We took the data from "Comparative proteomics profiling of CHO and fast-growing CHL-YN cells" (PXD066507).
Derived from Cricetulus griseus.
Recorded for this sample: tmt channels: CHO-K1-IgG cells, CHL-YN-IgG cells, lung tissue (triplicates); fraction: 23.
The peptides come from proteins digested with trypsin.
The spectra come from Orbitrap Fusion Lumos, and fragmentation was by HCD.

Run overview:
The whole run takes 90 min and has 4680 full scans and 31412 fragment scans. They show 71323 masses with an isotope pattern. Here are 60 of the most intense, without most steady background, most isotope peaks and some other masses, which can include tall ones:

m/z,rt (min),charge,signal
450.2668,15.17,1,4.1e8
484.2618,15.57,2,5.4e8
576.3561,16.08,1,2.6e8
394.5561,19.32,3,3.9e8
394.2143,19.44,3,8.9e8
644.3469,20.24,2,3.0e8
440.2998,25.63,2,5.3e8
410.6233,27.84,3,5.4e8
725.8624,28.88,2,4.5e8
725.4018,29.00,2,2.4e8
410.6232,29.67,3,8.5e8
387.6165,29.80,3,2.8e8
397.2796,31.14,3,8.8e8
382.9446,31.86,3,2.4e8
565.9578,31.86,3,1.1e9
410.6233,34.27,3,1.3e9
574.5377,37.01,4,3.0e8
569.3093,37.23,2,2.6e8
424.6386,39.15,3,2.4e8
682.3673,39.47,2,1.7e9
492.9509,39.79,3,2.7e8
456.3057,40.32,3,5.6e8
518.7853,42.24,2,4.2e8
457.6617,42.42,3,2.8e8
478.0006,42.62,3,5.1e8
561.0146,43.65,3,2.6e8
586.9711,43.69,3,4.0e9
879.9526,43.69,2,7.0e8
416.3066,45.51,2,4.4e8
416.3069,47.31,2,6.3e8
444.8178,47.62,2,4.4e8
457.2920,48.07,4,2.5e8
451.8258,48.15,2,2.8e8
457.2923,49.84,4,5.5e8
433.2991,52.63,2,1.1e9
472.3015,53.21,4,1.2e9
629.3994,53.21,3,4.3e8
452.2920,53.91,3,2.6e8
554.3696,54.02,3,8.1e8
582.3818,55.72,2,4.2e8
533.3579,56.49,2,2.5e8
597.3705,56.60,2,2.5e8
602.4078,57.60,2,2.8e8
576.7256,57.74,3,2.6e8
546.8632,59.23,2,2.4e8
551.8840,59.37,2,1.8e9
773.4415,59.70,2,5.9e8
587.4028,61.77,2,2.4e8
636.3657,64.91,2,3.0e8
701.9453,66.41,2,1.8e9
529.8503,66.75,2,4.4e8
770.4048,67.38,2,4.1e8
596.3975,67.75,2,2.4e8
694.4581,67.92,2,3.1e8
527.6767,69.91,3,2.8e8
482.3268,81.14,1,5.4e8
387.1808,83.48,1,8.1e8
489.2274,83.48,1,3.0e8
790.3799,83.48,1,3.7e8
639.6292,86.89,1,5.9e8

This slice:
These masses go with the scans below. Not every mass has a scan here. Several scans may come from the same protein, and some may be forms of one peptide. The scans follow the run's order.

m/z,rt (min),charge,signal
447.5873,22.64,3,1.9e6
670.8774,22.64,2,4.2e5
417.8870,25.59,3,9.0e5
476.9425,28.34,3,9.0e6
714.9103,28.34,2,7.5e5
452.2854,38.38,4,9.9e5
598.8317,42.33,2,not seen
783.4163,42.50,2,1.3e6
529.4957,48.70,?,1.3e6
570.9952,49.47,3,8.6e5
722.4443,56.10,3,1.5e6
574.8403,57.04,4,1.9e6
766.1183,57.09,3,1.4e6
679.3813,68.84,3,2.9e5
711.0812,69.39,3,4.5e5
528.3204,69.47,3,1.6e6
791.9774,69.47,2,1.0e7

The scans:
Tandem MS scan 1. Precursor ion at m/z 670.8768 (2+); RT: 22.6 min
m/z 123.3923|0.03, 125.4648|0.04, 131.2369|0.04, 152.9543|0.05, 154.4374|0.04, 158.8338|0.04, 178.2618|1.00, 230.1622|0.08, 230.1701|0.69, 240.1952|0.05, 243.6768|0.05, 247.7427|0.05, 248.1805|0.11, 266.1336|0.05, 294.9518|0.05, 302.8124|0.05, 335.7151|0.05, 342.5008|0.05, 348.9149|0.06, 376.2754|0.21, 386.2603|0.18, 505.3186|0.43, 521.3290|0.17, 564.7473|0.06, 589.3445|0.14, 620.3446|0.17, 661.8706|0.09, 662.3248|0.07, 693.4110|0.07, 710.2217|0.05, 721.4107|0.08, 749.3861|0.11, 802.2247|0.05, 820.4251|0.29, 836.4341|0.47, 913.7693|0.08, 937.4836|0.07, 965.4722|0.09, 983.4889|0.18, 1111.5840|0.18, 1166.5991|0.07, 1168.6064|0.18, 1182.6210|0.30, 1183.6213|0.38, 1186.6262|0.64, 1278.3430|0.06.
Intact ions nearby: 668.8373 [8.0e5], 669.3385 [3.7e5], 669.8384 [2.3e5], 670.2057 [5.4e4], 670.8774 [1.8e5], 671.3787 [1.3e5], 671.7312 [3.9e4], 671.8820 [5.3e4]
Best hit: YK(tmt)AEDEK(tmt)
Confidence in the match: confident
Source protein: Heat shock cognate 71 kDa protein (HSPA8, P19378)
Assigned peaks:
376.2754 y(1)
505.3186 y(2)
620.3446 y(3)
749.3861 y(4)
820.4251 y(5)
589.3445 y(6)++
521.3290 b(2)
721.4107 b(4)
836.4341 b(5)
965.4722 b(6)
693.4110 a(4)
937.4836 a(6)
661.8706 prec-H2O++
230.1701 whole tag

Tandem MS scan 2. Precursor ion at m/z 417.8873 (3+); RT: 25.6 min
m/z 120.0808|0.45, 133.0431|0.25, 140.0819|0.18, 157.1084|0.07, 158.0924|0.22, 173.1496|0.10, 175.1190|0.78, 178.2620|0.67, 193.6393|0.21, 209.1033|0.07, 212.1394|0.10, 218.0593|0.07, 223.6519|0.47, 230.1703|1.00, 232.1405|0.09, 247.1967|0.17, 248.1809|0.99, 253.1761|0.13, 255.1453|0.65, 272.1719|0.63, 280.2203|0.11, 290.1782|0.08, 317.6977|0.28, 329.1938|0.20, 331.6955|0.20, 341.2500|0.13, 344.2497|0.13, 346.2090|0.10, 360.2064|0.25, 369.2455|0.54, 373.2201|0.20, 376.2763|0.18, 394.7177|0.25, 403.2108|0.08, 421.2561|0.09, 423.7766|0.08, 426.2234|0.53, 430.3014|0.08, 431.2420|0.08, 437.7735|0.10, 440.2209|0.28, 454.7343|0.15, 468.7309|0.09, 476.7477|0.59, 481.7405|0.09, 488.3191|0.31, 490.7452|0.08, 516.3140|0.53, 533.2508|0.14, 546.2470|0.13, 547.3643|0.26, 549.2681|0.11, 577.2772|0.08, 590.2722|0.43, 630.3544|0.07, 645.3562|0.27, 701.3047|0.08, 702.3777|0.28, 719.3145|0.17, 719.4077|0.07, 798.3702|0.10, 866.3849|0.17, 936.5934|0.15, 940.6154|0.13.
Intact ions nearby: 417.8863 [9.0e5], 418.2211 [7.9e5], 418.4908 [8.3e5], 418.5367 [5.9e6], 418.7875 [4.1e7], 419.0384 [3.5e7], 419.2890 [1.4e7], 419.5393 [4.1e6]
Best hit: (tmt)-RFEGC(cam)TPR
Confidence in the match: confident
Source protein: 2-oxoglutarate and iron-dependent oxygenase domain-containing protein 3 isoform X1 (Ogfod3, A0A9J7GA71)
Assigned peaks:
175.1190 y(1)
272.1719 y(2)
373.2201 y(3)
533.2508 y(4)
590.2722 y(5)
719.3145 y(6)
866.3849 y(7)
193.6393 b(1)++
331.6955 b(3)++
719.4077 b(4)
360.2064 b(4)++
440.2209 b(5)++
490.7452 b(6)++
157.1084 y(1)-H2O
158.0924 y(1)-NH3
255.1453 y(2)-NH3
701.3047 y(6)-H2O
516.3140 b(2)-NH3
645.3562 b(3)-NH3
702.3777 b(4)-NH3
481.7405 b(6)-H2O++
120.0808 imm(F)
133.0431 imm(C(cam))
230.1703 whole tag

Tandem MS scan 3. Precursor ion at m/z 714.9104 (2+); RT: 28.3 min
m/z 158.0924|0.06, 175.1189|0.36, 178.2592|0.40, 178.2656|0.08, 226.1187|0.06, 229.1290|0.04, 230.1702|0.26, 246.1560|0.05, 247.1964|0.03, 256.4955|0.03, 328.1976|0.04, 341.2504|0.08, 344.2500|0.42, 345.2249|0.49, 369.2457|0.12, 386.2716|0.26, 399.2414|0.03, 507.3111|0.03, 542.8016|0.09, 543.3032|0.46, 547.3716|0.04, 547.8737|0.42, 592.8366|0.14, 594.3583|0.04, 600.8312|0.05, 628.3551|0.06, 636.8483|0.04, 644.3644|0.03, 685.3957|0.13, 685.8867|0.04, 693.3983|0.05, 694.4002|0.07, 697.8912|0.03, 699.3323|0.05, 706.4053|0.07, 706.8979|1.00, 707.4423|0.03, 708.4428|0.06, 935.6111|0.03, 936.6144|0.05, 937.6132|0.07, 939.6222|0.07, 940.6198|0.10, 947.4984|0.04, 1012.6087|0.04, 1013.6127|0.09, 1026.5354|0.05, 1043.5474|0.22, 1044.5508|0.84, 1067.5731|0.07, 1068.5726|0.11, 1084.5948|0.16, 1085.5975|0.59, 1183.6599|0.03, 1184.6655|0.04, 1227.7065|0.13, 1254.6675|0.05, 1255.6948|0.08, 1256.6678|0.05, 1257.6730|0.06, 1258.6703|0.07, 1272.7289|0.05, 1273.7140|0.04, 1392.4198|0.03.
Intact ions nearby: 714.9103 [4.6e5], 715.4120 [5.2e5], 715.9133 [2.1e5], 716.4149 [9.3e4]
Best hit: (tmt)-RPGAISTGDVAR
Confidence in the match: probable
Source protein: Large ribosomal subunit protein uL3m (Mrpl3, A0A8C2MBR8)
Assigned peaks:
175.1189 y(1)
246.1560 y(2)
345.2249 y(3)
1043.5474 y(11)
386.2716 b(1)
1084.5948 b(9)
542.8016 b(9)++
1183.6599 b(10)
158.0924 y(1)-NH3
229.1290 y(2)-NH3
328.1976 y(3)-NH3
594.3583 b(4)-NH3
707.4423 b(5)-NH3
1067.5731 b(9)-NH3
226.1187 int. PGA
230.1702 whole tag
1184.6655 b(10) iso1

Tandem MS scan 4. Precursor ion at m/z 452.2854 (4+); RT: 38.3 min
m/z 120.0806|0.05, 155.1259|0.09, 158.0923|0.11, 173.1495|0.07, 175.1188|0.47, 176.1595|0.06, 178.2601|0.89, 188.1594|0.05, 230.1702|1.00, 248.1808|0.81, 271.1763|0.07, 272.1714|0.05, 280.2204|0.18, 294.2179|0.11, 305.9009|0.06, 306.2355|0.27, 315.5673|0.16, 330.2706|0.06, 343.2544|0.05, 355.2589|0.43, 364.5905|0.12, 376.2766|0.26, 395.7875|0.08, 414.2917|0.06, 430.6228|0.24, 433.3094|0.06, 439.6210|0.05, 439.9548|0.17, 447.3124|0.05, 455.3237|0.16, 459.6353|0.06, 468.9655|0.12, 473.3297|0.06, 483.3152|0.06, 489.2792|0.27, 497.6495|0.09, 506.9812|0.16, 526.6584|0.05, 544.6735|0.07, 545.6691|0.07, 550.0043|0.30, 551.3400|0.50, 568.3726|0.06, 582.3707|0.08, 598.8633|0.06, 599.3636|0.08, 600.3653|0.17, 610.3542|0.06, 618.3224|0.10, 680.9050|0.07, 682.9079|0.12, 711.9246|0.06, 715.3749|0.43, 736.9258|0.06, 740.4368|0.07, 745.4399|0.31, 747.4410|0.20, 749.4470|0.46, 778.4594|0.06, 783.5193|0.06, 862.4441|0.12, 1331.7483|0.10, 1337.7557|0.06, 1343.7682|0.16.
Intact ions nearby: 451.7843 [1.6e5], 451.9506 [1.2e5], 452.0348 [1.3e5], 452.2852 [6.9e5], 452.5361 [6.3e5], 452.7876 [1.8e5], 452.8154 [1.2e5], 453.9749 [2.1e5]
Best hit: (tmt)-K(tmt)K(tmt)FPESNLR
Confidence in the match: confident
Source protein: Prominin-1 (H671_1g2653, A0A061IM95)
Assigned peaks:
175.1188 y(1)
489.2792 y(4)
618.3224 y(5)
715.3749 y(6)
862.4441 y(7)
610.3542 y(8)++
294.2179 b(1)++
315.5673 b(2)+++
364.5905 b(3)+++
439.9548 b(5)+++
468.9655 b(6)+++
506.9812 b(7)+++
544.6735 b(8)+++
158.0923 y(1)-NH3
271.1763 y(2)-NH3
120.0806 imm(F)
230.1702 whole tag

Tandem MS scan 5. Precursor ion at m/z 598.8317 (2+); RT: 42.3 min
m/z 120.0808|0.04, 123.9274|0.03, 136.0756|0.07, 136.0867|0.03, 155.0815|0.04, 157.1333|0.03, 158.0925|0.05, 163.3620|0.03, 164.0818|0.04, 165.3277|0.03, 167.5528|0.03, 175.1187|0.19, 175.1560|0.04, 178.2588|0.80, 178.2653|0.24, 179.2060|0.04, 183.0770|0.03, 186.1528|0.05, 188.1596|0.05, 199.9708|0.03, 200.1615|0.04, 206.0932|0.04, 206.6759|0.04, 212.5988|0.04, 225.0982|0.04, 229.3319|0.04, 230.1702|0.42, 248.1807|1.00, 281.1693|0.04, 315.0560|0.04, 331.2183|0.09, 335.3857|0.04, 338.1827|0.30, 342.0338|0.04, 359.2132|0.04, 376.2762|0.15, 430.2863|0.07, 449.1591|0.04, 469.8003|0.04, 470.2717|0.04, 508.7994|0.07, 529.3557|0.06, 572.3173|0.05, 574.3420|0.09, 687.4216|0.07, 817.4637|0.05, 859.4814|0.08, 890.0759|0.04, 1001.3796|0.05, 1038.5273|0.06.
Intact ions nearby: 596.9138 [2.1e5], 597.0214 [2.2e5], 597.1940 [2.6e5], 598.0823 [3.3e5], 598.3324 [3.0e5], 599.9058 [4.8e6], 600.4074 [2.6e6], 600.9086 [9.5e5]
Best hit: unidentified

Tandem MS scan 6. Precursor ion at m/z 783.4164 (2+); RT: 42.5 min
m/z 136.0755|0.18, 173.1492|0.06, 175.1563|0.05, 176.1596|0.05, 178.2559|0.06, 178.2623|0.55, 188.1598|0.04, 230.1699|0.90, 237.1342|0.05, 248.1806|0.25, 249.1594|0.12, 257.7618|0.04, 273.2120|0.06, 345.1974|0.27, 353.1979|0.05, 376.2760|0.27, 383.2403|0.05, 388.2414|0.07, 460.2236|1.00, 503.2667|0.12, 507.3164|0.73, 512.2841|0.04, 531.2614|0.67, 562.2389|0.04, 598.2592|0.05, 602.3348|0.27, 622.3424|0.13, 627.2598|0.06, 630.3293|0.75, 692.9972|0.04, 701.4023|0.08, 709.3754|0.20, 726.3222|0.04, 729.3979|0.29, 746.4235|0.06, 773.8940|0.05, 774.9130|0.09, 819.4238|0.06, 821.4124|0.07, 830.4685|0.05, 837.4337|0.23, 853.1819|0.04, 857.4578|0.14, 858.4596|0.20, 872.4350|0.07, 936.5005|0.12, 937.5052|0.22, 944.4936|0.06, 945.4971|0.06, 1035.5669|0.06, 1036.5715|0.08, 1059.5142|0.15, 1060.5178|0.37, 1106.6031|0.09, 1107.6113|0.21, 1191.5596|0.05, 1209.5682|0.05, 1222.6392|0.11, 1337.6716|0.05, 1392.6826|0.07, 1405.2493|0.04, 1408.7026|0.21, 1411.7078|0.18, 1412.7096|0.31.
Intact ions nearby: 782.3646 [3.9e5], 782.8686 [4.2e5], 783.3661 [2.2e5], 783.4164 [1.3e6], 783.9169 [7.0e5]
Best hit: (tmt)-DDAVVQSDMK(tmt)
Confidence in the match: confident
Source protein: Heat shock cognate 71 kDa protein (HSPA8, P19378)
Assigned peaks:
376.2760 y(1)
507.3164 y(2)
622.3424 y(3)
709.3754 y(4)
837.4337 y(5)
936.5005 y(6)
1035.5669 y(7)
1106.6031 y(8)
345.1974 b(1)
460.2236 b(2)
531.2614 b(3)
630.3293 b(4)
729.3979 b(5)
857.4578 b(6)
944.4936 b(7)
1059.5142 b(8)
819.4238 y(5)-H2O
503.2667 a(3)
602.3348 a(4)
701.4023 a(5)
230.1699 whole tag
945.4971 b(7) iso1

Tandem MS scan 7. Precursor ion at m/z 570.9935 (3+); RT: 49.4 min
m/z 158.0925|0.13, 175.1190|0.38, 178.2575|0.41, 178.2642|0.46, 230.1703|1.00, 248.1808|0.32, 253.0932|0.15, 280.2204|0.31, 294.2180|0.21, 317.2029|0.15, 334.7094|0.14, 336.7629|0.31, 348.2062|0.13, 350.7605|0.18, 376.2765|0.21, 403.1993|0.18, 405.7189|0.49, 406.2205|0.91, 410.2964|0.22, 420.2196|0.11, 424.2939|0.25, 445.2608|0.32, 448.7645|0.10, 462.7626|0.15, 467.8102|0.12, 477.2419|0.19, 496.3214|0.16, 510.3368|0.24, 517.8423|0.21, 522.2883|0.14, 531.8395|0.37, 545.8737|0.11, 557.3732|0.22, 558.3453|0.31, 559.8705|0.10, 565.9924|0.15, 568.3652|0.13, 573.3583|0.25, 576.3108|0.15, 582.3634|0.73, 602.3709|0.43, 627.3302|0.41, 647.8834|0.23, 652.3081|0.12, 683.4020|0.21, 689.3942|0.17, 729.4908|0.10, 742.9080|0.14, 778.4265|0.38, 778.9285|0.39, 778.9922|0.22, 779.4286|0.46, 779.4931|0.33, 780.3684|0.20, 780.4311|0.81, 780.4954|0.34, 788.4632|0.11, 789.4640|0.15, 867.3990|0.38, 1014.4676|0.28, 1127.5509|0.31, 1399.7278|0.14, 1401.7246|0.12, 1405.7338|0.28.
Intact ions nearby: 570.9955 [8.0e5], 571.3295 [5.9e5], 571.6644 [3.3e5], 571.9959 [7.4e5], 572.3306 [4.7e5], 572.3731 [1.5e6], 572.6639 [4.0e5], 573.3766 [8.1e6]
Best hit: (tmt)-SQIHDIVLVGGSTR
Confidence in the match: confident
Source protein: Heat shock cognate 71 kDa protein (HSPA8, P19378)
Assigned peaks:
175.1190 y(1)
420.2196 y(4)
477.2419 y(5)
576.3108 y(6)
689.3942 y(7)
788.4632 y(8)
317.2029 b(1)
445.2608 b(2)
558.3453 b(3)
348.2062 b(4)++
405.7189 b(5)++
158.0925 y(1)-NH3
230.1703 whole tag

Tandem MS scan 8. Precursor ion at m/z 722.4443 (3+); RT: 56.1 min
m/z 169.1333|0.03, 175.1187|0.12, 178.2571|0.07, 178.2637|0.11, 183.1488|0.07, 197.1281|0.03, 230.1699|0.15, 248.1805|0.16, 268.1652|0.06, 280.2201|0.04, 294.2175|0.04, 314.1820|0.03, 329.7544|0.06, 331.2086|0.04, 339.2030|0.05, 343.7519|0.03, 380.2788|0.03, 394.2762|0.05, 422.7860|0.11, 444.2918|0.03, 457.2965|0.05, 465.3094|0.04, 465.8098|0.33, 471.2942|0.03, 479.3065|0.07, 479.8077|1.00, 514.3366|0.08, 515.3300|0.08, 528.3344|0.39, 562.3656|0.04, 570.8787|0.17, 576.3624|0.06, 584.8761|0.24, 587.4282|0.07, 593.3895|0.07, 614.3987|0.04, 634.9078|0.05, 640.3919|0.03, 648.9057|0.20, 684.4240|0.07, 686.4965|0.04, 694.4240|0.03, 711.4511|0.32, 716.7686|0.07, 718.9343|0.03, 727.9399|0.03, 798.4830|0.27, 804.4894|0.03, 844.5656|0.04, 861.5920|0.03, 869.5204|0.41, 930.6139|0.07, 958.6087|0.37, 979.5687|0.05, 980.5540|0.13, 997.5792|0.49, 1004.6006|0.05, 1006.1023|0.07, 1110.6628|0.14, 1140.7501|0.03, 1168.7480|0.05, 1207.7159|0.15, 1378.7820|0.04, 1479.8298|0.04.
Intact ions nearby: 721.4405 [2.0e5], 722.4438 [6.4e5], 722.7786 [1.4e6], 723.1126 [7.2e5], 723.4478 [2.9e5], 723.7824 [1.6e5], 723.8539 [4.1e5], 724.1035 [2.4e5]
Best hit: (tmt)-K(tmt)VTGNPLQASPVALGVR
Confidence in the match: confident
Source protein: Activator of 90 kDa heat shock protein ATPase-like 2 (H671_1g3231, G3I8E0)
Assigned peaks:
175.1187 y(1)
331.2086 y(3)
444.2918 y(4)
515.3300 y(5)
614.3987 y(6)
711.4511 y(7)
798.4830 y(8)
869.5204 y(9)
997.5792 y(10)
1110.6628 y(11)
1207.7159 y(12)
1378.7820 y(14)
1479.8298 y(15)
587.4282 b(1)
294.2175 b(1)++
686.4965 b(2)
343.7519 b(2)++
394.2762 b(3)++
844.5656 b(4)
422.7860 b(4)++
958.6087 b(5)
479.8077 b(5)++
528.3344 b(6)++
1168.7480 b(7)
584.8761 b(7)++
648.9057 b(8)++
684.4240 b(9)++
727.9399 b(10)++
314.1820 y(3)-NH3
694.4240 y(7)-NH3
979.5687 y(10)-H2O
980.5540 y(10)-NH3
471.2942 b(5)-NH3++
576.3624 b(7)-NH3++
640.3919 b(8)-NH3++
718.9343 b(10)-H2O++
930.6139 a(5)
1140.7501 a(7)
716.7686 prec-NH3+++
169.1333 int. PV-CO
197.1281 int. PV
268.1652 int. PVA
339.2030 int. PLQ
230.1699 whole tag

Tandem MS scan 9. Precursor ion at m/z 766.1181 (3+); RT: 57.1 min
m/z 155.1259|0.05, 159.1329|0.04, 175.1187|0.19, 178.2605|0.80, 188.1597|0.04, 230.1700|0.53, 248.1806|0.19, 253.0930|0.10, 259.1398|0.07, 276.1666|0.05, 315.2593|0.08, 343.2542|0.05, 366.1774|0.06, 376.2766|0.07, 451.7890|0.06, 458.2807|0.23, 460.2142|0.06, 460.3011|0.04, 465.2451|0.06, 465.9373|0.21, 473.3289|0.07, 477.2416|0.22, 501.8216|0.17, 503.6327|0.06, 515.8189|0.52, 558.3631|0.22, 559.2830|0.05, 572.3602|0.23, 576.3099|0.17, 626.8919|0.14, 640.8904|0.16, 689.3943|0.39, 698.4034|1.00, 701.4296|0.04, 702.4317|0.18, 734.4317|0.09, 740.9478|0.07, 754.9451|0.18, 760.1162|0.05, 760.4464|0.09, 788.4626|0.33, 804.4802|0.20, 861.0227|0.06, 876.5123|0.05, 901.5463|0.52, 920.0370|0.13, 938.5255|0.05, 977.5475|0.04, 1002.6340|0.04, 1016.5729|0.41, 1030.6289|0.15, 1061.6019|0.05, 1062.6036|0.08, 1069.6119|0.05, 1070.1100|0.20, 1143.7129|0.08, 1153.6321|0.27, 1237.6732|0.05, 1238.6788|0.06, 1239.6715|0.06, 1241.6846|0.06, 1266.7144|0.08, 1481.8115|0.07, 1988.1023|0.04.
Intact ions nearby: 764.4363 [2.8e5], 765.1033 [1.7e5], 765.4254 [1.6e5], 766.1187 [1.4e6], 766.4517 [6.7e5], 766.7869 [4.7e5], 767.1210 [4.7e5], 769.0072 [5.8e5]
Relative to scan 7, this peptide measures about 585.37 Da heavier. Shared peaks include that scan's y(1), y(5), y(6), y(7) and y(8). Moved by the same mass, divided by the ion's charge: that scan's b(2) to 1030.6289 (b(5) here), b(3) to 1143.7129 (b(6) here), b(4)++ to 640.8904 (b(7)++ here), b(5)++ to 698.4034 (b(8)++ here).
Best hit: (tmt)-LDK(tmt)SQIHDIVLVGGSTR
Confidence in the match: confident
Source protein: Heat shock cognate 71 kDa protein (HSPA8, P19378)
Assigned peaks:
175.1187 y(1)
276.1666 y(2)
477.2416 y(5)
576.3099 y(6)
689.3943 y(7)
788.4626 y(8)
901.5463 y(9)
1016.5729 y(10)
1153.6321 y(11)
1266.7144 y(12)
1481.8115 y(14)
920.0370 y(15)++
977.5475 y(16)++
343.2542 b(1)
458.2807 b(2)
451.7890 b(4)++
1030.6289 b(5)
515.8189 b(5)++
1143.7129 b(6)
572.3602 b(6)++
640.8904 b(7)++
698.4034 b(8)++
754.9451 b(9)++
804.4802 b(10)++
861.0227 b(11)++
259.1398 y(2)-NH3
460.2142 y(5)-NH3
559.2830 y(6)-NH3
315.2593 a(1)
1002.6340 a(5)
760.1162 prec-H2O+++
760.4464 prec-NH3+++
253.0930 int. HD
366.1774 int. IHD
465.2451 int. HDIV
230.1700 whole tag

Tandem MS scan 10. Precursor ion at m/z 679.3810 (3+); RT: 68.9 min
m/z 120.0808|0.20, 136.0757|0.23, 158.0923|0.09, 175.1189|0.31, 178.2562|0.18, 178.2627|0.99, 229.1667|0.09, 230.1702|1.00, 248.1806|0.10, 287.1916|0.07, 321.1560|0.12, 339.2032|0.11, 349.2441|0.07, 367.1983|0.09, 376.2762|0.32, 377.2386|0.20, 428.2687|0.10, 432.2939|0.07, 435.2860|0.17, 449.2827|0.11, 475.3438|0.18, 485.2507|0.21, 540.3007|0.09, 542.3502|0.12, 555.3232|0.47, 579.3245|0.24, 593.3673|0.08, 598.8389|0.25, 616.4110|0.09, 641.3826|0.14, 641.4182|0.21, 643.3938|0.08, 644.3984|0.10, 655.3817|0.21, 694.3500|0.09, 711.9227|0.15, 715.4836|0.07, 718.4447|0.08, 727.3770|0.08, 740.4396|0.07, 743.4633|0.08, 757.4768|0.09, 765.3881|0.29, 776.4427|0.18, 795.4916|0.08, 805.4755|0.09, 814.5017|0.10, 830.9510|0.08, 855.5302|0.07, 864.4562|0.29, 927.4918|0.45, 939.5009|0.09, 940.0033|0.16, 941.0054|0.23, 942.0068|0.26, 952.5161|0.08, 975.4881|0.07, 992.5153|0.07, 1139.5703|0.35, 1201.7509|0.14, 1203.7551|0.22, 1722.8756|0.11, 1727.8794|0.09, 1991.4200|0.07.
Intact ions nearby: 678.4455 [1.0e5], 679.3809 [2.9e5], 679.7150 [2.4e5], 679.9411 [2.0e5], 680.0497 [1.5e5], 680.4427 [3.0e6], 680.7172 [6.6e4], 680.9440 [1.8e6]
Best hit: (tmt)-FYK(tmt)PDSILEFYR
Confidence in the match: confident
Source protein: Large ribosomal subunit protein uL3m (Mrpl3, A0A8C2MBR8)
Assigned peaks:
175.1189 y(1)
485.2507 y(3)
727.3770 y(5)
927.4918 y(7)
1139.5703 y(9)
377.2386 b(1)
540.3007 b(2)
449.2827 b(3)++
555.3232 b(5)++
598.8389 b(6)++
655.3817 b(7)++
711.9227 b(8)++
776.4427 b(9)++
158.0923 y(1)-NH3
321.1560 y(2)-NH3
349.2441 a(1)
120.0808 imm(F)
136.0757 imm(Y)
230.1702 whole tag

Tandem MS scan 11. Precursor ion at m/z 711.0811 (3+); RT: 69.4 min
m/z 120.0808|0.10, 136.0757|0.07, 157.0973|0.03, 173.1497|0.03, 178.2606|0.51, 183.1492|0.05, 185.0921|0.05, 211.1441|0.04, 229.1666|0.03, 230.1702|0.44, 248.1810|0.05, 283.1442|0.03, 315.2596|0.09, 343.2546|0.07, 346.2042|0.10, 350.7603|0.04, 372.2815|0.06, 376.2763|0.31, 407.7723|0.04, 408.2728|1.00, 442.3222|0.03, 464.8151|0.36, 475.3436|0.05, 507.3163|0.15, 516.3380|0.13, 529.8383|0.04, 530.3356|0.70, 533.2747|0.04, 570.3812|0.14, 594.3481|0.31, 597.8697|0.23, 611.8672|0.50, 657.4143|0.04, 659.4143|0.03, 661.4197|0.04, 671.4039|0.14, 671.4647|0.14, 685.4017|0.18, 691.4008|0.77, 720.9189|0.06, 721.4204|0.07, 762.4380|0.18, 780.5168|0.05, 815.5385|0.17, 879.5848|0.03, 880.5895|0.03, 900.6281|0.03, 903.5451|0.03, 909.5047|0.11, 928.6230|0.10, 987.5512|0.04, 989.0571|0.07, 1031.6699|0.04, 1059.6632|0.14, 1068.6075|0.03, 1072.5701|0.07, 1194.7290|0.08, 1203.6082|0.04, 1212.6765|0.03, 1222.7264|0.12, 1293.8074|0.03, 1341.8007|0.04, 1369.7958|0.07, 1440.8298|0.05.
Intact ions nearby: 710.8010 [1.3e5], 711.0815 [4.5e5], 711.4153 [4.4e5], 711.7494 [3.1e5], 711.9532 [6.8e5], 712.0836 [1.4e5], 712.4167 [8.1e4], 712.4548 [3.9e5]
Best hit: (tmt)-IK(tmt)DIMYFAPSMK(tmt)
Confidence in the match: confident
Source protein: H/ACA ribonucleoprotein complex non-core subunit NAF1 (Naf1, A0A9J7EX58)
Assigned peaks:
376.2763 y(1)
507.3163 y(2)
594.3481 y(3)
691.4008 y(4)
346.2042 y(4)++
762.4380 y(5)
909.5047 y(6)
1072.5701 y(7)
1203.6082 y(8)
343.2546 b(1)
350.7603 b(2)++
815.5385 b(3)
408.2728 b(3)++
928.6230 b(4)
464.8151 b(4)++
1059.6632 b(5)
530.3356 b(5)++
1222.7264 b(6)
611.8672 b(6)++
1369.7958 b(7)
685.4017 b(7)++
1440.8298 b(8)
720.9189 b(8)++
315.2596 a(1)
900.6281 a(4)
1031.6699 a(5)
1194.7290 a(6)
1341.8007 a(7)
157.0973 int. PS-CO
185.0921 int. PS
120.0808 imm(F)
136.0757 imm(Y)
230.1702 whole tag
721.4204 b(8)++ iso1
Looks chimeric with: (tmt)-VIQPLVQQPILPVVK(tmt) (3+, m/z 710.47): b(2) 442.3222, y(2) 475.3436, b(3) 570.3812, y(4) 671.4647, b(5) 780.5168, b(6) 879.5848

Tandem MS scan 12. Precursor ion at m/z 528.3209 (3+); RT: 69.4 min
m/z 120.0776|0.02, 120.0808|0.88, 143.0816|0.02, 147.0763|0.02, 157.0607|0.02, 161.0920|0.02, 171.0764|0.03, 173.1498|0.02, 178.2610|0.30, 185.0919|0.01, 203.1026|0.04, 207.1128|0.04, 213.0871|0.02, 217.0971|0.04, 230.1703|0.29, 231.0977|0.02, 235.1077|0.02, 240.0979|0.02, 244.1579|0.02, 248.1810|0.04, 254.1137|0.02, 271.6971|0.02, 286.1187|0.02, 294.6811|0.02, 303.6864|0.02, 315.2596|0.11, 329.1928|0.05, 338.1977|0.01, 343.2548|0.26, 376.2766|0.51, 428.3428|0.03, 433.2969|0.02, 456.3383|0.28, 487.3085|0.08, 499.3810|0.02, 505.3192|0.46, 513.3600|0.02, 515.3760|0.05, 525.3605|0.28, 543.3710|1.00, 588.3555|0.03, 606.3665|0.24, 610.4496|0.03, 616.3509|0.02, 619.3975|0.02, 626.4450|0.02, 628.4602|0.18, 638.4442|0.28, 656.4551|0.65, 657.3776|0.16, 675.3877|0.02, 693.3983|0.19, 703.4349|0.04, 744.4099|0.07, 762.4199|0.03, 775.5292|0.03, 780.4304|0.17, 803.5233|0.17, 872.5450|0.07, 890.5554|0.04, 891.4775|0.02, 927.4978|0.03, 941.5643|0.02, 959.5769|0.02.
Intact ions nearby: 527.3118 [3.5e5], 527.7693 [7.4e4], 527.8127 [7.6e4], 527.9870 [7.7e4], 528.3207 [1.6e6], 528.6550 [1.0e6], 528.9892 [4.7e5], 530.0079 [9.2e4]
Best hit: (tmt)-IISIFSSTEK(tmt)
Confidence in the match: confident
Source protein: non-specific serine/threonine protein kinase (Pak2, G3GSK4)
Assigned peaks:
376.2766 y(1)
505.3192 y(2)
606.3665 y(3)
303.6864 y(3)++
693.3983 y(4)
780.4304 y(5)
927.4978 y(6)
343.2548 b(1)
456.3383 b(2)
543.3710 b(3)
656.4551 b(4)
803.5233 b(5)
890.5554 b(6)
487.3085 y(2)-H2O
244.1579 y(2)-H2O++
588.3555 y(3)-H2O
294.6811 y(3)-H2O++
675.3877 y(4)-H2O
338.1977 y(4)-H2O++
762.4199 y(5)-H2O
525.3605 b(3)-H2O
638.4442 b(4)-H2O
872.5450 b(6)-H2O
959.5769 b(7)-H2O
315.2596 a(1)
428.3428 a(2)
515.3760 a(3)
628.4602 a(4)
775.5292 a(5)
203.1026 int. TE-CO
207.1128 int. FS-CO
213.0871 int. TE-H2O
217.0971 int. FS-H2O
231.0977 int. TE
235.1077 int. FS
120.0808 imm(F)
230.1703 whole tag

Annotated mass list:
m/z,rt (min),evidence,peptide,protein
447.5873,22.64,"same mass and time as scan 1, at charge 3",YK(tmt)AEDEK(tmt),HSPA8
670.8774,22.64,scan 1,YK(tmt)AEDEK(tmt),HSPA8
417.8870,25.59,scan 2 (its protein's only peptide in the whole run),(tmt)-RFEGC(cam)TPR,Ogfod3 (rests on one peptide)
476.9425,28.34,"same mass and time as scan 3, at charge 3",(tmt)-RPGAISTGDVAR,Mrpl3
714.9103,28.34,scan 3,(tmt)-RPGAISTGDVAR,Mrpl3
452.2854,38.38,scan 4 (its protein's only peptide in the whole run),(tmt)-K(tmt)K(tmt)FPESNLR,Prominin-1 (A0A061IM95) (rests on one peptide)
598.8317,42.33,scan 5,unknown,-
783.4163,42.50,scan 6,(tmt)-DDAVVQSDMK(tmt),HSPA8
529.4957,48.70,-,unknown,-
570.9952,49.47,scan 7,(tmt)-SQIHDIVLVGGSTR,HSPA8
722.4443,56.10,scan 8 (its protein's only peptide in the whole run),(tmt)-K(tmt)VTGNPLQASPVALGVR,Activator of 90 kDa heat shock protein ATPase-like 2 (G3I8E0) (rests on one peptide)
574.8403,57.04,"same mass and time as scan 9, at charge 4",(tmt)-LDK(tmt)SQIHDIVLVGGSTR,HSPA8
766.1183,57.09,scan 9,(tmt)-LDK(tmt)SQIHDIVLVGGSTR,HSPA8
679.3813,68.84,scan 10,(tmt)-FYK(tmt)PDSILEFYR,Mrpl3
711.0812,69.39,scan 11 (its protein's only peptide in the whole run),(tmt)-IK(tmt)DIMYFAPSMK(tmt),Naf1 (rests on one peptide)
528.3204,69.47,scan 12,(tmt)-IISIFSSTEK(tmt),Pak2
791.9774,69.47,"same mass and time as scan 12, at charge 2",(tmt)-IISIFSSTEK(tmt),Pak2

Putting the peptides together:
- Scans 1, 6, 7 and 9: 4 peptides of Heat shock cognate 71 kDa protein (HSPA8, P19378). These scans cover residues 79-88, 326-342 and 525-531 of its 646 residues.
- Scans 3 and 10: 2 peptides of Large ribosomal subunit protein uL3m (Mrpl3, A0A8C2MBR8). These scans cover residues 155-166 and 239-250 of its 348 residues.